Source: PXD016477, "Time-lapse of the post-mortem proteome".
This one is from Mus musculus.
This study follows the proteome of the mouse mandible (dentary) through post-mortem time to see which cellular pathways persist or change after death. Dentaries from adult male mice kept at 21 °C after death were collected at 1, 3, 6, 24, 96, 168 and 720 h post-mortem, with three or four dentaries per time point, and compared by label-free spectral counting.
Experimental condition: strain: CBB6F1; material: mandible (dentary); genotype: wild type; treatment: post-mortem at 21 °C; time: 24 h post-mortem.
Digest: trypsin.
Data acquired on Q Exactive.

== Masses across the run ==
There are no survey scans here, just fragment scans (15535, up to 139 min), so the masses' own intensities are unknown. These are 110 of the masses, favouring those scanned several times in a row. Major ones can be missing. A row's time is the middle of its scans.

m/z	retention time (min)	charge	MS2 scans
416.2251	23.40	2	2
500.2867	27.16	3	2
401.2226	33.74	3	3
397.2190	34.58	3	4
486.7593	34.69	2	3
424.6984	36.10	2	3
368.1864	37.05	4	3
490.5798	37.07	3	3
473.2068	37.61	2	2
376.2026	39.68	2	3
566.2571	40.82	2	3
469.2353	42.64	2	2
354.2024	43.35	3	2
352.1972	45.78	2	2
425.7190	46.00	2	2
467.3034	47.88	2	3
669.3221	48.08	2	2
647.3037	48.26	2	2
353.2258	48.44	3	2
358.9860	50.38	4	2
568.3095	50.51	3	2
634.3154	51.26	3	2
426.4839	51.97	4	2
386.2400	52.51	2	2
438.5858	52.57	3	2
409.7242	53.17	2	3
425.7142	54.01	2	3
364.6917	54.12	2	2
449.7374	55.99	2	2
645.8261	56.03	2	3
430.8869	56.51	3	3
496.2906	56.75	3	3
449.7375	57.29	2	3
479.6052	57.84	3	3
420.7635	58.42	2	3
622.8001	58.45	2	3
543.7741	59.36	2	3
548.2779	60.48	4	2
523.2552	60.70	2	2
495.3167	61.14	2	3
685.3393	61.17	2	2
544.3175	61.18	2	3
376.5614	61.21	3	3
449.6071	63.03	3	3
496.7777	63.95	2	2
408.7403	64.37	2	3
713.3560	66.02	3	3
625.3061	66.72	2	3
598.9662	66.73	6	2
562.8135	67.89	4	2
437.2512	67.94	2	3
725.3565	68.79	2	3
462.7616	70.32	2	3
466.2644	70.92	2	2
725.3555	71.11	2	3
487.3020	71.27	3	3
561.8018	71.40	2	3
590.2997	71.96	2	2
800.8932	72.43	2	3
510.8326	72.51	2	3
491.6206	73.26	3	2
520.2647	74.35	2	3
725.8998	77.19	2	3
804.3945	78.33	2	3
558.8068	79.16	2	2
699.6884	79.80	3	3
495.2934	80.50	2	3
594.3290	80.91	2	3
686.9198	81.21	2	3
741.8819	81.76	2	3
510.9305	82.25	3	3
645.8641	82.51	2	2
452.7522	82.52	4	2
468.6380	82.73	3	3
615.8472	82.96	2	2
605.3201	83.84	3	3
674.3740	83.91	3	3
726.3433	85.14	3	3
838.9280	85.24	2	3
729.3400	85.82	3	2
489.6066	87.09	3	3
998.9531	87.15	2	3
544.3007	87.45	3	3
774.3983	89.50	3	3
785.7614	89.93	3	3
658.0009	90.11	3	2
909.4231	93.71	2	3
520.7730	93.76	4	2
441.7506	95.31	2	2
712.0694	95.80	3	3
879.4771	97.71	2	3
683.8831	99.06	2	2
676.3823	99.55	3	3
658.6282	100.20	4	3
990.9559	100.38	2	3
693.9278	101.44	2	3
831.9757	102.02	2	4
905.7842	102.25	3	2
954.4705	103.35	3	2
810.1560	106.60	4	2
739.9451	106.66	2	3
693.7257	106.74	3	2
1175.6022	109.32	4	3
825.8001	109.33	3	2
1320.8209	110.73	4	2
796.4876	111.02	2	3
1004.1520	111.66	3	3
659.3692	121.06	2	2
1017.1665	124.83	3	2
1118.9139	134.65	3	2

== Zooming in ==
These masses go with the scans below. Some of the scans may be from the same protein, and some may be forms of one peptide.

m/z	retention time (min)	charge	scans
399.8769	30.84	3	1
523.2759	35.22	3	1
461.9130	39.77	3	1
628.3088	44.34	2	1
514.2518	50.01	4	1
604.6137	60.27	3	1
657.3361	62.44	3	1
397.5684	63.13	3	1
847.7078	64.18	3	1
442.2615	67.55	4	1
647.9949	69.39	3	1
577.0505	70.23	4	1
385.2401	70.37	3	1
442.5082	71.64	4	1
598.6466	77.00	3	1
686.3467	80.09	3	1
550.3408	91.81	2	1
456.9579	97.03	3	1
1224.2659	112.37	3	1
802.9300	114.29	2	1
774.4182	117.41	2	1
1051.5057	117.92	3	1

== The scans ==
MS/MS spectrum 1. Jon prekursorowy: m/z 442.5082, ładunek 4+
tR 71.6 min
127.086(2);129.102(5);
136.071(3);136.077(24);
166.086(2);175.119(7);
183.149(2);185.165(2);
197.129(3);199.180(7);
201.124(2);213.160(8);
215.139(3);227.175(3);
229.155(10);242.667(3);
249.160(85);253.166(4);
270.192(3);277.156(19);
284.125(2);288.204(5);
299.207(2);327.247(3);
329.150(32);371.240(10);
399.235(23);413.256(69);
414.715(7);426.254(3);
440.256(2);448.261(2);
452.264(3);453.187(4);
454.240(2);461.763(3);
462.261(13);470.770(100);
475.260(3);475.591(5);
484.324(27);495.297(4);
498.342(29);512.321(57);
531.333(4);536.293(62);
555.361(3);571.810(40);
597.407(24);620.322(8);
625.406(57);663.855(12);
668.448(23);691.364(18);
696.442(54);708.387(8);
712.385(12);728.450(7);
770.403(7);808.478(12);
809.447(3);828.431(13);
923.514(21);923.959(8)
First choice: IREILAMN(+0.98)GNRPILR (99%)
From: Adipocyte enhancer-binding protein 1 (Aebp1, Q640N1)
Ion assignments:
127.086 b2-NH3 2+
175.119 y1
199.180 internal IL-CO
227.175 internal IL
253.166 b2-NH3
270.192 b2
288.204 y2
371.240 a3
399.235 b3
413.256 y7 2+
462.261 y8-NH3 2+
470.770 y8 2+
484.324 a4
495.297 b4-NH3
498.342 y4
512.321 b4
536.293 y9 2+
571.810 y10 2+
597.407 a5
625.406 b5
668.448 a6
696.442 b6
808.478 y7-NH3
923.514 y8-NH3

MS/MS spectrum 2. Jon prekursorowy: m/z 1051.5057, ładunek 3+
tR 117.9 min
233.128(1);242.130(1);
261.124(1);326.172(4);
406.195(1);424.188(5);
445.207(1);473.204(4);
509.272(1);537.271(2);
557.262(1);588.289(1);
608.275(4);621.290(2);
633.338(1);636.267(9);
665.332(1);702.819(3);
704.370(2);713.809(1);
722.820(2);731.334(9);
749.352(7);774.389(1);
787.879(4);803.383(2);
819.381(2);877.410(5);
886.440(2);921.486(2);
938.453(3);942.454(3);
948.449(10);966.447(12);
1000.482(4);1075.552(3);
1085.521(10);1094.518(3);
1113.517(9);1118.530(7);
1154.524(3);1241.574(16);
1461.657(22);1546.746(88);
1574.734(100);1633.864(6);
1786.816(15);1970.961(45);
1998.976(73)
First choice: NRPGYGTGYFQYGLPDLVPDPYYIQAST (90%)
From: Protein-lysine 6-oxidase (Lox, P28301)
Ion assignments:
233.128 internal PY-CO
261.124 internal PY
326.172 internal LPD
406.195 y4
424.188 internal PYY
473.204 internal PDPY
537.271 internal PYYI
557.262 b10 2+
588.289 b5
621.290 b11 2+
636.267 internal PDPYY
665.332 internal PYYIQ
702.819 b12 2+
722.820 b13-NH3 2+
731.334 b13 2+
749.352 internal PDPYYI
787.879 b14 2+
803.383 b8
938.453 a9
942.454 y8
966.447 b9
1085.521 a10
1113.517 b10
1154.524 y10
1241.574 b11
1461.657 b13
1546.746 a14
1574.734 b14
1786.816 b16
1998.976 b18

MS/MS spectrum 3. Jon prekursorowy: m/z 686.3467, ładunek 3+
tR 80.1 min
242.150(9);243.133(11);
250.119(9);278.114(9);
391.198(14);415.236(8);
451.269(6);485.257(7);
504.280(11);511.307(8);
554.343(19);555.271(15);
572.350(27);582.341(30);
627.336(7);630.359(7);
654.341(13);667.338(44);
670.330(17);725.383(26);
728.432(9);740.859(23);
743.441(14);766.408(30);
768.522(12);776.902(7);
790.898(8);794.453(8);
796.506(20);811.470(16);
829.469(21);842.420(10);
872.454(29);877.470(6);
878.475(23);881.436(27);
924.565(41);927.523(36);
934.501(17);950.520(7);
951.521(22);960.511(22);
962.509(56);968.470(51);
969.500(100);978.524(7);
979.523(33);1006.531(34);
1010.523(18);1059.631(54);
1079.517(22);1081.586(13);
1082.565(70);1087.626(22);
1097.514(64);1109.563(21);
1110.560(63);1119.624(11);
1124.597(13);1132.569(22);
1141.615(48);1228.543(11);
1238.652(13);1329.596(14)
First choice: ALKSSLQTMESDVYTEVR (90%)
From: Cytoskeleton-associated protein 4 (Ckap4, Q8BMK4)
Ion assignments:
415.236 b8 2+
504.280 y4
667.338 y5
728.432 b7
766.408 y6
811.470 b8-H2O
829.469 b8
881.436 y7
960.511 b9
968.470 y8
1079.517 y9-H2O
1097.514 y9
1228.543 y10
1329.596 y11

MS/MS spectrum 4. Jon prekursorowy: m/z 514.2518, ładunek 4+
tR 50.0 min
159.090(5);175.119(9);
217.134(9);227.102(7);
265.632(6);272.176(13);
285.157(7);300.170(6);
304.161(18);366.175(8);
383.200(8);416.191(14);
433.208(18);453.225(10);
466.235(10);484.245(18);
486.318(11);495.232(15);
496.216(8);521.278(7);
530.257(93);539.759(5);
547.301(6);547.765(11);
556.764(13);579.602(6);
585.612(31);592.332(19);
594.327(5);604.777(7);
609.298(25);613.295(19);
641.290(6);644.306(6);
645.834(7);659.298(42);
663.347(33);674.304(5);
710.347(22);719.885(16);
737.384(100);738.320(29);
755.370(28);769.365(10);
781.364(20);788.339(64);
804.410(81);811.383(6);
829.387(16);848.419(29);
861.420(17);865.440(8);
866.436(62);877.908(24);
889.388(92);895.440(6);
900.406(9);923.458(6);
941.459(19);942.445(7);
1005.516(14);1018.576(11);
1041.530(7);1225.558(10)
First choice: LWPERPEEKTEEPEER (99%)
From: Adipocyte enhancer-binding protein 1 (Aebp1, Q640N1)
Ion assignments:
159.090 imm(W)
175.119 y1
265.632 y4 2+
272.176 a2
300.170 b2
304.161 y2
433.208 y3
530.257 y4
585.612 y14 3+
609.298 internal PERPE
641.290 y5-H2O
659.298 y5
788.339 y6
829.387 y13 2+
877.908 y14 2+
889.388 y7

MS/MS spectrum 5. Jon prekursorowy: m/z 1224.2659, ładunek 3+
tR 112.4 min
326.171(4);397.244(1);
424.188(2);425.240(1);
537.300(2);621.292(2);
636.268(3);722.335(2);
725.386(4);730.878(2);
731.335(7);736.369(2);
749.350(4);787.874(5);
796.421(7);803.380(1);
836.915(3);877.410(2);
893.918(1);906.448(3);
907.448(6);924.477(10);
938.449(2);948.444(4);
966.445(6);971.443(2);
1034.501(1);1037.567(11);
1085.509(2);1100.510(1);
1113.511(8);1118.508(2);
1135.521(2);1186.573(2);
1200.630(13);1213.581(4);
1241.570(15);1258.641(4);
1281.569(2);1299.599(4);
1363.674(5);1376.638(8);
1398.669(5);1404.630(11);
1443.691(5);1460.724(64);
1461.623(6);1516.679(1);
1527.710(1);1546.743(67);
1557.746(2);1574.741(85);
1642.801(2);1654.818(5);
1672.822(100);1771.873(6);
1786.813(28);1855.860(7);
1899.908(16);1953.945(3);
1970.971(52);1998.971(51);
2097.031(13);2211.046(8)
Against scan 2, the neutral mass is about 518.28 Da heavier. The peaks in common include that scan's b10, b11, b11 2+, b13 2+, b14, b14 2+, b16 and b18. Moved by the same mass: scan 2's y4 to 924.477 (y8 here), y8 to 1460.724 (y12 here), y10 to 1672.822 (y14 here).
First choice: NRPGYGTGYFQYGLPDLVPDPYYIQASTYVQK (99%)
From: Protein-lysine 6-oxidase (Lox, P28301)
Ion assignments:
326.171 internal LPD
424.188 internal PYY
425.240 internal PDLV
537.300 y4
621.292 b11 2+
636.268 internal PDPYY
722.335 b13-H2O 2+
725.386 y6
730.878 y12 2+
731.335 b13 2+
736.369 internal PYYIQA
749.350 internal PDPYYI
787.874 b14 2+
796.421 y7
803.380 b8
836.915 y14 2+
893.918 b16 2+
907.448 y8-NH3
924.477 y8
938.449 a9
948.444 b9-H2O
966.445 b9
1037.567 y9
1113.511 b10
1200.630 y10
1213.581 a11
1241.570 b11
1363.674 y11
1376.638 a12
1404.630 b12
1460.724 y12
1546.743 a14
1557.746 y13-H2O
1574.741 b14
1654.818 y14-H2O
1672.822 y14
1771.873 y15
1786.813 b16
1899.908 b17
1970.971 a18
1998.971 b18
2097.031 y18
2211.046 b20

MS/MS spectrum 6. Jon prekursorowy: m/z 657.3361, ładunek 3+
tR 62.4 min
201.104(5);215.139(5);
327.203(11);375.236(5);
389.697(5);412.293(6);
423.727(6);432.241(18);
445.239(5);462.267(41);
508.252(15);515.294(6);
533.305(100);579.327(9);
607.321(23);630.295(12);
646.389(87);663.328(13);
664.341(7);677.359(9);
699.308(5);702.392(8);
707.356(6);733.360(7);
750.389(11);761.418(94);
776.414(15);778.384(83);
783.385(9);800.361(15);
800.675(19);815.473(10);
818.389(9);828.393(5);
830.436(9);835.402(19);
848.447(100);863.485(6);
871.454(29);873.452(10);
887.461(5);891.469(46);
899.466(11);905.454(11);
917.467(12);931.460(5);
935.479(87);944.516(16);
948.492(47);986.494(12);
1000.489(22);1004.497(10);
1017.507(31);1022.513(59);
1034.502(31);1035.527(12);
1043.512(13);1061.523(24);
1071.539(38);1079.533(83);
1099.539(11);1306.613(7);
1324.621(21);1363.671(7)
First choice: LQEHVGNLGSSSDLASTVR (99%)
From: Cytoskeleton-associated protein 4 (Ckap4, Q8BMK4)
Ion assignments:
375.236 y3
389.697 b7 2+
445.239 y4-NH3
462.267 y4
508.252 b4
515.294 y5-H2O
533.305 y5
579.327 a5
607.321 b5
646.389 y6
664.341 b6
750.389 a7
761.418 y7
778.384 b7
830.436 y8-H2O
848.447 y8
873.452 b8-H2O
891.469 b8
917.467 y9-H2O
931.460 b9-NH3
935.479 y9
948.492 b9
1004.497 y10-H2O
1017.507 b10-H2O
1022.513 y10
1035.527 b10
1061.523 y11-H2O
1079.533 y11
1306.613 b13-H2O
1324.621 b13
1363.671 y14

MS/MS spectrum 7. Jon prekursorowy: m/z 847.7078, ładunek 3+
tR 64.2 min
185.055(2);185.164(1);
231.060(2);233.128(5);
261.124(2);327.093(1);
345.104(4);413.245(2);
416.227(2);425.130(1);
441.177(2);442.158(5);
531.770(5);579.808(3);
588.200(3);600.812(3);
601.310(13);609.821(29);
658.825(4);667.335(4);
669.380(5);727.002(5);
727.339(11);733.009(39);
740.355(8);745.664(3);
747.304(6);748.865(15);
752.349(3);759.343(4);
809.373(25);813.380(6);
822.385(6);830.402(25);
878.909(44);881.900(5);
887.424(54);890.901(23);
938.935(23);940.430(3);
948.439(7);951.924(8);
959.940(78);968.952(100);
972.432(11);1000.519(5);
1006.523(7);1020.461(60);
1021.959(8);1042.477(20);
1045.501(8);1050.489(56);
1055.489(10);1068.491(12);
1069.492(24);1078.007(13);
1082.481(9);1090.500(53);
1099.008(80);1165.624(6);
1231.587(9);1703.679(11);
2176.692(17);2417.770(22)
First choice: DDNPYYNYYDTYERPRPGSR (99%)
From: Protein-lysine 6-oxidase (Lox, P28301)
Ion assignments:
231.060 b2
233.128 internal PY-CO
261.124 internal PY
327.093 b3-H2O
345.104 b3
413.245 y7 2+
416.227 y4
425.130 b4-NH3
441.177 internal YYN
442.158 b4
588.200 b5-NH3
600.812 y10-H2O 2+
601.310 y10-NH3 2+
609.821 y10 2+
658.825 y11-NH3 2+
667.335 y11 2+
669.380 y6
733.009 y17 3+
740.355 y12-NH3 2+
748.865 y12 2+
830.402 y13 2+
878.909 y14-NH3 2+
887.424 y14 2+
959.940 y15-H2O 2+
968.952 y15 2+
1050.489 y16 2+
1090.500 y17-NH3 2+
1099.008 y17 2+

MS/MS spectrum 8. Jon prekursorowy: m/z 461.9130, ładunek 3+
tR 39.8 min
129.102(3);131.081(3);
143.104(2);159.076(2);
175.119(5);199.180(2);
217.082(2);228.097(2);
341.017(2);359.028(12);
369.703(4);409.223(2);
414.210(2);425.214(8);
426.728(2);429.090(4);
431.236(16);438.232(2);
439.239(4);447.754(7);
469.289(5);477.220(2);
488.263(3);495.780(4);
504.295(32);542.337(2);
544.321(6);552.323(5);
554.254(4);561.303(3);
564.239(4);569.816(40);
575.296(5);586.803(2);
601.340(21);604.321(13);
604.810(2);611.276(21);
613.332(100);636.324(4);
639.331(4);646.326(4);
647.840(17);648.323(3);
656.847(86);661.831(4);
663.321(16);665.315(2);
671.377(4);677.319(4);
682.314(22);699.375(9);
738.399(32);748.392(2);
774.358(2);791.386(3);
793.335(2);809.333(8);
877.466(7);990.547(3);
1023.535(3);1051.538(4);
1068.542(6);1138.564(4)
First choice: ASSMLRHGLGAQR (99%)
From: Adipocyte enhancer-binding protein 1 (Aebp1, Q640N1)
Ion assignments:
131.081 a2
159.076 b2
175.119 y1
228.097 b3-H2O
369.703 y7 2+
409.223 y11 3+
414.210 y4-NH3
431.236 y4
438.232 y12 3+
439.239 y8-NH3 2+
447.754 y8 2+
488.263 internal SMLR
495.780 y9-NH3 2+
504.295 y9 2+
544.321 y5
561.303 y10-NH3 2+
569.816 y10 2+
601.340 y6
604.321 y11-H2O 2+
613.332 y11 2+
647.840 y12-H2O 2+
656.847 y12 2+
738.399 y7
877.466 y8-NH3

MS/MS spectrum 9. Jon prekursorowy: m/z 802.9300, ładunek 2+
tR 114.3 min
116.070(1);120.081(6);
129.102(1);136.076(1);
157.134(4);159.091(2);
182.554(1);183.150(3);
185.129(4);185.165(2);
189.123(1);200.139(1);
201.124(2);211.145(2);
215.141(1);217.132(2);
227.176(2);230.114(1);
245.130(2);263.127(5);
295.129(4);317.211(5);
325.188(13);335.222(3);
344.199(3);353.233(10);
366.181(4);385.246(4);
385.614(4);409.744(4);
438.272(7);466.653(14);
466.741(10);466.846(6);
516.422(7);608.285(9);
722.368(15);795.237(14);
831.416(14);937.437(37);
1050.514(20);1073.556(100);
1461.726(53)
First choice: unknown

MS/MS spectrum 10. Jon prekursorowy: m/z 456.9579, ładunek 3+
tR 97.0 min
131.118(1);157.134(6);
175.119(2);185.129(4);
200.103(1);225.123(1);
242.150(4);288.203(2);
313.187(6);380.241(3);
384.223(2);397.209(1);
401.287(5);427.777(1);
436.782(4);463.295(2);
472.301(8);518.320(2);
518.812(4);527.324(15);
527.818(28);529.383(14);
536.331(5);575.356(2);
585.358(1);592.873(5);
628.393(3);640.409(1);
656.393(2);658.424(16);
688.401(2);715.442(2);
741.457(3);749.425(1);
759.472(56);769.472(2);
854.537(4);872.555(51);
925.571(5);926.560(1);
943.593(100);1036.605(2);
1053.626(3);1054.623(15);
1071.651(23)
First choice: LALQALTEKLLR (99%)
From: Cytoskeleton-associated protein 4 (Ckap4, Q8BMK4)
Ion assignments:
157.134 a2
175.119 y1
185.129 b2
200.103 internal QA
242.150 internal LQ
288.203 y2
313.187 internal ALQ
380.241 y6 2+
384.223 internal ALQA
401.287 y3
427.777 y7-H2O 2+
436.782 y7 2+
463.295 y8-H2O 2+
472.301 y8 2+
527.324 y9-H2O 2+
527.818 y9-NH3 2+
529.383 y4
536.331 y9 2+
592.873 y10 2+
628.393 y11 2+
640.409 y5-H2O
658.424 y5
741.457 y6-H2O
759.472 y6
872.555 y7
926.560 y8-NH3
943.593 y8
1054.623 y9-NH3
1071.651 y9

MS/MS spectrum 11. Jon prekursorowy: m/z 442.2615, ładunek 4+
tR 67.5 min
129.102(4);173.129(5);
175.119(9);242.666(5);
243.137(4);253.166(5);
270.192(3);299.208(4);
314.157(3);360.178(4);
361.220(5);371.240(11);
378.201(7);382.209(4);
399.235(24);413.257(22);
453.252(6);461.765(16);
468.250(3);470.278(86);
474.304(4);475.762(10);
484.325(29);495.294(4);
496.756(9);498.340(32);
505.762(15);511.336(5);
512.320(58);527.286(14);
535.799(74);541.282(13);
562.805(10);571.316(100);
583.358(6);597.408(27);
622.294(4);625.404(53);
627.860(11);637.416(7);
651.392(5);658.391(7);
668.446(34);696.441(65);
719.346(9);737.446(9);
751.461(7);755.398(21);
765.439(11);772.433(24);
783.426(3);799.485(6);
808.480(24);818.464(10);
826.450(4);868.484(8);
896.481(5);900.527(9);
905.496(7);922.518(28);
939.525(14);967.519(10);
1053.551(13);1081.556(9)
Relative to scan 1, the neutral mass is about 0.99 Da lighter. Recurring here: scan 1's b2, b3, b4, b5, b6, y1, y4 and y7 2+. Shifted by that mass, divided by the ion's charge: scan 1's y8 2+ to 470.278, y9 2+ to 535.799, y10 2+ to 571.316.
First choice: IREILAMNGNRPILR (99%)
From: Adipocyte enhancer-binding protein 1 (Aebp1, Q640N1)
Ion assignments:
175.119 y1
253.166 b2-NH3
270.192 b2
371.240 a3
382.209 b3-NH3
399.235 b3
413.257 y7 2+
461.765 y8-NH3 2+
470.278 y8 2+
484.325 a4
495.294 b4-NH3
498.340 y4
512.320 b4
527.286 y9-NH3 2+
535.799 y9 2+
562.805 y10-NH3 2+
571.316 y10 2+
597.408 a5
625.404 b5
627.860 y11 2+
637.416 y5-NH3
668.446 a6
696.441 b6
751.461 y6-NH3
808.480 y7-NH3
818.464 y14-NH3 2+
922.518 y8-NH3

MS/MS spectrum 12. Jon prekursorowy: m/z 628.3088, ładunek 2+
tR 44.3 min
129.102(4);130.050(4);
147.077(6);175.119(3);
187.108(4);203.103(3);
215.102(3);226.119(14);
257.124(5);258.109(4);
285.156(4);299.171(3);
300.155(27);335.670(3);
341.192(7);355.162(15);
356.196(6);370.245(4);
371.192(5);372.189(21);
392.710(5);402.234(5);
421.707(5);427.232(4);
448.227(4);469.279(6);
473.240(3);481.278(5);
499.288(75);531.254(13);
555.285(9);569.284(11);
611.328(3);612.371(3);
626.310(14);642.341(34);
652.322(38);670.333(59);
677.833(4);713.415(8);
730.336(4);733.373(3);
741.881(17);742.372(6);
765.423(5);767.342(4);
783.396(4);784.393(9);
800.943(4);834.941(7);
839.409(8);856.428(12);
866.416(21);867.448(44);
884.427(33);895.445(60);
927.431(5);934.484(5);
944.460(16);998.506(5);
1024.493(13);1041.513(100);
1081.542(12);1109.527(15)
First choice: VDPSRPMTPQQ (99%)
From: Adipocyte enhancer-binding protein 1 (Aebp1, Q640N1)
Ion assignments:
130.050 y1-NH3
147.077 y1
187.108 a2
215.102 b2
257.124 y2-H2O
258.109 y2-NH3
341.192 internal PSR
355.162 y3-NH3
372.189 y3
473.240 y4
555.285 b5
569.284 internal PSRPM
670.333 internal PSRPMT
783.396 b7
839.409 y7-H2O
856.428 a8
866.416 b8-H2O
884.427 b8
927.431 y8-NH3
944.460 y8
1024.493 y9-NH3
1041.513 y9
1081.542 a10
1109.527 b10

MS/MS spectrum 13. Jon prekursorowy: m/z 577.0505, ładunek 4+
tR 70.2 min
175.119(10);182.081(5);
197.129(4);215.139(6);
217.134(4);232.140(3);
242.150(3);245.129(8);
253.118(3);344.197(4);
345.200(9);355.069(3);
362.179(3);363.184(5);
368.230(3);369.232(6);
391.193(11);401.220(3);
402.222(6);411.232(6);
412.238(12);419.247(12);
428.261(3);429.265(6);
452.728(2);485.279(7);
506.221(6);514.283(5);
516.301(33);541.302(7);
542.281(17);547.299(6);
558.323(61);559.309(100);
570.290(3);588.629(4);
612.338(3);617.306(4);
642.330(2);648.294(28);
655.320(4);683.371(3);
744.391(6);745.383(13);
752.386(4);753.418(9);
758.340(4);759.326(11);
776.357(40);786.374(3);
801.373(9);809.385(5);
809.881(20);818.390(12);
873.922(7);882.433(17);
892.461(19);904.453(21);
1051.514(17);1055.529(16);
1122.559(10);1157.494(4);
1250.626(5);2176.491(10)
First choice: ELVSLKQEQQAFKQAADSER (99%)
From: Cytoskeleton-associated protein 4 (Ckap4, Q8BMK4)
Ion assignments:
175.119 y1
215.139 a2
391.193 y3
452.728 y8 2+
506.221 y4
588.629 y15 3+
617.306 y11-NH3 2+
648.294 y6
758.340 y7-H2O
759.326 y7-NH3
776.357 y7
809.385 y14-H2O 2+
809.881 y14-NH3 2+
818.390 y14 2+
873.922 y15-NH3 2+
882.433 y15 2+
904.453 y8
1051.514 y9
1122.559 y10
1250.626 y11

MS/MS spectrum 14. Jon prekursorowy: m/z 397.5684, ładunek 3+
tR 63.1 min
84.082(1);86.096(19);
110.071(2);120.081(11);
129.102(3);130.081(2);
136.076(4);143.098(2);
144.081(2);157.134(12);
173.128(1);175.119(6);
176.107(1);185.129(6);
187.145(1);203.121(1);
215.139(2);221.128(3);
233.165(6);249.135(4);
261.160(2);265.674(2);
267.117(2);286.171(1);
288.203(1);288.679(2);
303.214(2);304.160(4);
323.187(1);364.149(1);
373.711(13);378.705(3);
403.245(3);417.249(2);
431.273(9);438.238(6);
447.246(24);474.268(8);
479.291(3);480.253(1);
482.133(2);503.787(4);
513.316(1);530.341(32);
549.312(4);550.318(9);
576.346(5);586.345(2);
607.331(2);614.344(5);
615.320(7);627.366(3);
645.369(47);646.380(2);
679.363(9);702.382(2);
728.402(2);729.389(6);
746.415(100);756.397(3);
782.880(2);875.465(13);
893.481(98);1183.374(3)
First choice: IAIFTDVQKR (99%)
From: Cytoskeleton-associated protein 4 (Ckap4, Q8BMK4)
Ion assignments:
84.082 imm(K-NH3)
86.096 imm(L/I)
120.081 imm(F)
157.134 a2
175.119 y1
185.129 b2
233.165 internal IF-CO
261.160 internal IF
265.674 y4 2+
303.214 y2
323.187 y5 2+
364.149 internal FTD
373.711 y6 2+
431.273 y3
438.238 y7-H2O 2+
447.246 y7 2+
503.787 y8 2+
513.316 y4-NH3
530.341 y4
645.369 y5
728.402 y6-H2O
729.389 y6-NH3
746.415 y6
893.481 y7

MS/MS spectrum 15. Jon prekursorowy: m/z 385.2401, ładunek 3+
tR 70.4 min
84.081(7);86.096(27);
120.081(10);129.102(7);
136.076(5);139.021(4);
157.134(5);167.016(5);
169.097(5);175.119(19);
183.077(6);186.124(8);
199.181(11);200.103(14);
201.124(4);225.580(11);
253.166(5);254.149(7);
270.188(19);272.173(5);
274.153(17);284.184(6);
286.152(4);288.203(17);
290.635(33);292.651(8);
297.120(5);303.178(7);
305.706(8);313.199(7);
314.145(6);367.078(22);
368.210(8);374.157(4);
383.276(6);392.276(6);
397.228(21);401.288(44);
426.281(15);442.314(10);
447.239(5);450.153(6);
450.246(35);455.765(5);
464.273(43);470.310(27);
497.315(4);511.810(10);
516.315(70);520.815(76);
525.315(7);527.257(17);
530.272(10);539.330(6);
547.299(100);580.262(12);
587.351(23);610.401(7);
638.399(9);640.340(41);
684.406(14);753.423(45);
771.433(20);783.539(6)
First choice: LIRSPADLIR (99%)
From: Protein OS-9 (Os9, Q8K2C7)
Ion assignments:
86.096 imm(L/I)
169.097 internal PA
175.119 y1
199.181 a2
284.184 b5 2+
288.203 y2
368.210 b7-H2O 2+
383.276 b3
401.288 y3
442.314 a4
464.273 y8 2+
470.310 b4
511.810 y9-H2O 2+
516.315 y4
520.815 y9 2+
587.351 y5
610.401 a6
638.399 b6
684.406 y6
753.423 b7
771.433 y7

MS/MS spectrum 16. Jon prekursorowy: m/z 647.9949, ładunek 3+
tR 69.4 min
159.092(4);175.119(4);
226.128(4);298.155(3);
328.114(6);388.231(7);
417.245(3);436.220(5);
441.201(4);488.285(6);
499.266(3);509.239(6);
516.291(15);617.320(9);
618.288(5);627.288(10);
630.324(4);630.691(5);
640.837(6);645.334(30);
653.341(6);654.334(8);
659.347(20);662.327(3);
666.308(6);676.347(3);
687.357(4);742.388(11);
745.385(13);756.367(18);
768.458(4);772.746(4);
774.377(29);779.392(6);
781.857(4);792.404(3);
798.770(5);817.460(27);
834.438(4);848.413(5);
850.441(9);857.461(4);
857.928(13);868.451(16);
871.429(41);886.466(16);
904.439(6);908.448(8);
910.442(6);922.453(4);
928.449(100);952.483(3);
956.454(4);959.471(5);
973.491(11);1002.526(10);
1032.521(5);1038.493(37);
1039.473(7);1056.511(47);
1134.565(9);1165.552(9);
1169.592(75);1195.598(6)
First choice: ESELWKLQGPEEQAAAR (99%)
From: Protein OS-9 (Os9, Q8K2C7)
Ion assignments:
159.092 imm(W)
175.119 y1
328.114 b3-H2O
388.231 y4
436.220 y8 2+
441.201 b4-H2O
499.266 y5-NH3
516.291 y5
640.837 y12-NH3 2+
645.334 y6
742.388 y13 2+
774.377 y7
868.451 b7-H2O
871.429 y8
886.466 b7
910.442 y9-H2O
928.449 y9
1038.493 y10-H2O
1039.473 y10-NH3
1056.511 y10
1169.592 y11

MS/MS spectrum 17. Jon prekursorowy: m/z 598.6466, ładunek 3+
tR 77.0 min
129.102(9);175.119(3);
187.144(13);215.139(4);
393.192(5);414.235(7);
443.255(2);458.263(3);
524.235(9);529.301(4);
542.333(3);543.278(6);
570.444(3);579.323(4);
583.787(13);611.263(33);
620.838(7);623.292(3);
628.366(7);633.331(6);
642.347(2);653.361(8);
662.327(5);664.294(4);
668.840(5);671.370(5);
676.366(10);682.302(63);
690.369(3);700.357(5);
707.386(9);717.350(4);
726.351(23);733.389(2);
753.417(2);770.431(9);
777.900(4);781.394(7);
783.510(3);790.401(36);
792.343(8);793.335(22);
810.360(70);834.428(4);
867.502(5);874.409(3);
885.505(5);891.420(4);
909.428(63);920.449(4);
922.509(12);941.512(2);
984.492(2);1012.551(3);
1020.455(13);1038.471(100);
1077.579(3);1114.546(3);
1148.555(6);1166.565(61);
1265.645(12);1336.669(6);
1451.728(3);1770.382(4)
First choice: TLKDAVKEVQASMMSR (99%)
From: Cytoskeleton-associated protein 4 (Ckap4, Q8BMK4)
Ion assignments:
175.119 y1
187.144 a2
215.139 b2
393.192 y3
414.235 internal KDAV
443.255 b8 2+
458.263 b4
524.235 y4
529.301 b5
583.787 y10 2+
611.263 y5
628.366 b6
664.294 y6-H2O
668.840 y12 2+
682.302 y6
717.350 y13-H2O 2+
726.351 y13 2+
781.394 y14-H2O 2+
790.401 y14 2+
792.343 y7-H2O
793.335 y7-NH3
810.360 y7
867.502 b8-H2O
885.505 b8
891.420 y8-H2O
909.428 y8
1020.455 y9-H2O
1038.471 y9
1148.555 y10-H2O
1166.565 y10
1265.645 y11
1336.669 y12

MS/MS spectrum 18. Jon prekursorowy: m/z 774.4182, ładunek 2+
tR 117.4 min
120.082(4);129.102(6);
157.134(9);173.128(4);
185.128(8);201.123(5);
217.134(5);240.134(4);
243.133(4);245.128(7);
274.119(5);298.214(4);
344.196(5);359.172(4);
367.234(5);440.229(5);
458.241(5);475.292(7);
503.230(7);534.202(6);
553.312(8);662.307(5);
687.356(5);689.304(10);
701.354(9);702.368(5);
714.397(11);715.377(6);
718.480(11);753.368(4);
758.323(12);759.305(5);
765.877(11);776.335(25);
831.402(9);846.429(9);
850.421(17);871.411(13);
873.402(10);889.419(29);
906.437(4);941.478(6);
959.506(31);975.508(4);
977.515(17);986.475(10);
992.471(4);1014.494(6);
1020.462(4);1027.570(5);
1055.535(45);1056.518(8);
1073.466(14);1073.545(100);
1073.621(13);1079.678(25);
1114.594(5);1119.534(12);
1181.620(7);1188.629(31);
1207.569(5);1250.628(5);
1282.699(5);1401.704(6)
First choice: AIISWMEKNPFVL (99%)
From: Adipocyte enhancer-binding protein 1 (Aebp1, Q640N1)
Ion assignments:
120.082 imm(F)
157.134 a2
185.128 b2
298.214 b3
344.196 internal PFV
359.172 internal NPF
367.234 b4-H2O
458.241 internal NPFV
475.292 y4
503.230 internal MEKN
534.202 internal SWME
553.312 b5-H2O
702.368 b6
831.402 b7
959.506 b8
977.515 y8
1055.535 b9-H2O
1056.518 b9-NH3
1073.545 b9
1250.628 y10

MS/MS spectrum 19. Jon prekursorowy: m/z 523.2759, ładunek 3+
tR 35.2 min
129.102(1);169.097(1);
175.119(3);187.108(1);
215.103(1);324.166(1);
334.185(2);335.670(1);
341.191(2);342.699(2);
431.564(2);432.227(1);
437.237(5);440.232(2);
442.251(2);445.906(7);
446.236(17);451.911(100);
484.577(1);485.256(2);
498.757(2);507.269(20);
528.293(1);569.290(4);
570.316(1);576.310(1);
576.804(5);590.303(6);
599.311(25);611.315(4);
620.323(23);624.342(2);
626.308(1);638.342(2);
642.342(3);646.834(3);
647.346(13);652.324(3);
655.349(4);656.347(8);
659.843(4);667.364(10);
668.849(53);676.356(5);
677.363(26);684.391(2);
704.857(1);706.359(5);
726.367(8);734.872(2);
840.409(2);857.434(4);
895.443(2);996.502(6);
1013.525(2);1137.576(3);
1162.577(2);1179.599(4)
First choice: VDPSRPMTPQQRR (90%)
From: Adipocyte enhancer-binding protein 1 (Aebp1, Q640N1)
Ion assignments:
175.119 y1
187.108 a2
215.103 b2
334.185 y5-NH3 2+
341.191 internal PSR
342.699 y5 2+
442.251 y3-NH3
451.911 y11 3+
498.757 y8-NH3 2+
507.269 y8 2+
569.290 internal PSRPM
570.316 y4-NH3
576.310 y9-H2O 2+
576.804 y9-NH3 2+
620.323 y10-NH3 2+
667.364 y5-NH3
668.849 y11-NH3 2+
677.363 y11 2+
684.391 y5
726.367 y12-NH3 2+
734.872 y12 2+
996.502 y8-NH3
1013.525 y8

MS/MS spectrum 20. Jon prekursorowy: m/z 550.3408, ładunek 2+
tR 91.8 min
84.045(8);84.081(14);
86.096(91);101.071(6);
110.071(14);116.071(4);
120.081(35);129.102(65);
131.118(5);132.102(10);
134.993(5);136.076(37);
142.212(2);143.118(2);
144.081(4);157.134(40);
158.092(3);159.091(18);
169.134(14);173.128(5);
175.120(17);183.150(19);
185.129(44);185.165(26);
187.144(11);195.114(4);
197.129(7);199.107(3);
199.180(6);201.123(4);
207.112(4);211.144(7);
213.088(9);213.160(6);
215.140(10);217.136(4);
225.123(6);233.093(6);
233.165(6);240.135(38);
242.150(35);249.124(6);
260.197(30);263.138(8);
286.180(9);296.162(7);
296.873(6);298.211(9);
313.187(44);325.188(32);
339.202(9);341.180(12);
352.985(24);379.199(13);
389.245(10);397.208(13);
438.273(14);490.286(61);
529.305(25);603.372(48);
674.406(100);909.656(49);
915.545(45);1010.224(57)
Against scan 10, the neutral mass is about 269.18 Da lighter. Shared peaks include that scan's b2. Moved by the same mass: that scan's y3 to 132.102 (y1 here), y4 to 260.197 (y2 here), y5 to 389.245 (y3 here), y6 to 490.286 (y4 here), y7 to 603.372 (y5 here).
First choice: LALQALTEKL (99%)
From: Cytoskeleton-associated protein 4 (Ckap4, Q8BMK4)
Ion assignments:
84.045 imm(E-H2O)
84.081 imm(K-NH3)
86.096 imm(L/I)
101.071 imm(Q)
132.102 y1
157.134 a2
185.129 b2
260.197 y2
298.211 b3
313.187 internal ALQ
389.245 y3
490.286 y4
603.372 y5
674.406 y6
915.545 y8

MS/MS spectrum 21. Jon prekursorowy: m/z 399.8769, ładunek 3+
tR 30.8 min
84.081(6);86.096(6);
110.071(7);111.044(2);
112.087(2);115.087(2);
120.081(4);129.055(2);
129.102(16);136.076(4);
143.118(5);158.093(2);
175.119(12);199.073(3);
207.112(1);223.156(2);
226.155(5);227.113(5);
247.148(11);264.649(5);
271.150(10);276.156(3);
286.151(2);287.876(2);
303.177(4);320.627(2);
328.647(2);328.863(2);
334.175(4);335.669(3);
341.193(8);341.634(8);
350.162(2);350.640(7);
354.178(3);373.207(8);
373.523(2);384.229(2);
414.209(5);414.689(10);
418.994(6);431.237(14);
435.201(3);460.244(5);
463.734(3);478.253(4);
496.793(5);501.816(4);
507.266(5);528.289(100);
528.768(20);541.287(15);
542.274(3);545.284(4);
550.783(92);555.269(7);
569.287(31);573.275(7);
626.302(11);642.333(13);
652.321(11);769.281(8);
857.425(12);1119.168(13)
First choice: PSRPMTPQQR (99%)
From: Adipocyte enhancer-binding protein 1 (Aebp1, Q640N1)
Ion assignments:
112.087 imm(R-NH3)
158.093 y1-NH3
175.119 y1
264.649 y4 2+
286.151 y2-NH3
303.177 y2
335.669 b6 2+
341.193 b3
354.178 internal PQQ
414.209 y3-NH3
431.237 y3
507.266 y8 2+
528.289 y4
542.274 y9-NH3 2+
550.783 y9 2+
569.287 b5
652.321 b6-H2O
857.425 y7

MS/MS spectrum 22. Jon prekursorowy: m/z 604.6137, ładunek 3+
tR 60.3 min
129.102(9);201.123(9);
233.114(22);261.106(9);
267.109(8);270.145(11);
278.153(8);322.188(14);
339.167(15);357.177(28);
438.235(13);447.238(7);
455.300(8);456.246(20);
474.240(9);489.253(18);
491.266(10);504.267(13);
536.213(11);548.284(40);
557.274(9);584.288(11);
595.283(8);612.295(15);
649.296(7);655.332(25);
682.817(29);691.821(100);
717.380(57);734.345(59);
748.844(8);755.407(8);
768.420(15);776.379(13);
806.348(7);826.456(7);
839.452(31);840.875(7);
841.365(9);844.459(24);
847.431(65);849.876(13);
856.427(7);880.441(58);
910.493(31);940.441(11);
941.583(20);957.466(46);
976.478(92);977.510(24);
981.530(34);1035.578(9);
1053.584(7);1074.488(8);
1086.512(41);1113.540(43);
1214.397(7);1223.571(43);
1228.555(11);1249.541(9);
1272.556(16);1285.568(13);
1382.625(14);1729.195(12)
First choice: ISDNPGDHELGEPEFR (99%)
From: Adipocyte enhancer-binding protein 1 (Aebp1, Q640N1)
Ion assignments:
201.123 b2
267.109 internal HE
322.188 y2
339.167 y5 2+
536.213 internal PGDHE
548.284 y4
557.274 y9 2+
649.296 internal PGDHEL
682.817 y12-H2O 2+
691.821 y12 2+
734.345 y6
748.844 y13 2+
806.348 y14 2+
840.875 y15-H2O 2+
841.365 y15-NH3 2+
847.431 y7
849.876 y15 2+
976.478 y8
1113.540 y9
1228.555 y10
1285.568 y11
1382.625 y12

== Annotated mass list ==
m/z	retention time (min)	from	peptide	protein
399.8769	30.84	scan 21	PSRPMTPQQR	Aebp1
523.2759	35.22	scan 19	VDPSRPMTPQQRR	Aebp1
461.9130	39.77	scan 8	ASSMLRHGLGAQR	Aebp1
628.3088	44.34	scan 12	VDPSRPMTPQQ	Aebp1
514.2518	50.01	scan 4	LWPERPEEKTEEPEER	Aebp1
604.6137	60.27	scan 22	ISDNPGDHELGEPEFR	Aebp1
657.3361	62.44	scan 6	LQEHVGNLGSSSDLASTVR	Ckap4
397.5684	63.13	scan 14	IAIFTDVQKR	Ckap4
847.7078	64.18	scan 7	DDNPYYNYYDTYERPRPGSR	Lox
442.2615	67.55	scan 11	IREILAMNGNRPILR	Aebp1
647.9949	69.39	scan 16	ESELWKLQGPEEQAAAR	Os9
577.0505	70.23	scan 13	ELVSLKQEQQAFKQAADSER	Ckap4
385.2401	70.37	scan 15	LIRSPADLIR	Os9
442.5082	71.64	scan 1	IREILAMN(+0.98)GNRPILR	Aebp1
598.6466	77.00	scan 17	TLKDAVKEVQASMMSR	Ckap4
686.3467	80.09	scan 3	ALKSSLQTMESDVYTEVR	Ckap4
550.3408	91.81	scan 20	LALQALTEKL	Ckap4
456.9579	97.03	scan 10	LALQALTEKLLR	Ckap4
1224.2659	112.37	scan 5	NRPGYGTGYFQYGLPDLVPDPYYIQASTYVQK	Lox
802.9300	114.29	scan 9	unknown	-
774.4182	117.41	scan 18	AIISWMEKNPFVL	Aebp1
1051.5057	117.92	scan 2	NRPGYGTGYFQYGLPDLVPDPYYIQAST	Lox

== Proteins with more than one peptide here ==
- Scans 1, 4, 8, 11, 12, 18, 19, 21 and 22: 8 peptides of Adipocyte enhancer-binding protein 1 (Aebp1, Q640N1). These scans cover residues 262-277, 393-405, 595-610, 737-749 and 981-1008 of its 1128 residues.
- Scans 2, 5 and 7: 3 peptides of Protein-lysine 6-oxidase (Lox, P28301). These scans cover residues 173-224 of its 411 residues.
- Scans 3, 6, 10, 13, 14, 17 and 20: 7 peptides of Cytoskeleton-associated protein 4 (Ckap4, Q8BMK4). These scans cover residues 231-240, 268-283, 289-338 and 431-449 of its 575 residues.
- Scans 15 and 16: 2 peptides of Protein OS-9 (Os9, Q8K2C7). These scans cover residues 307-323 and 357-366 of its 672 residues.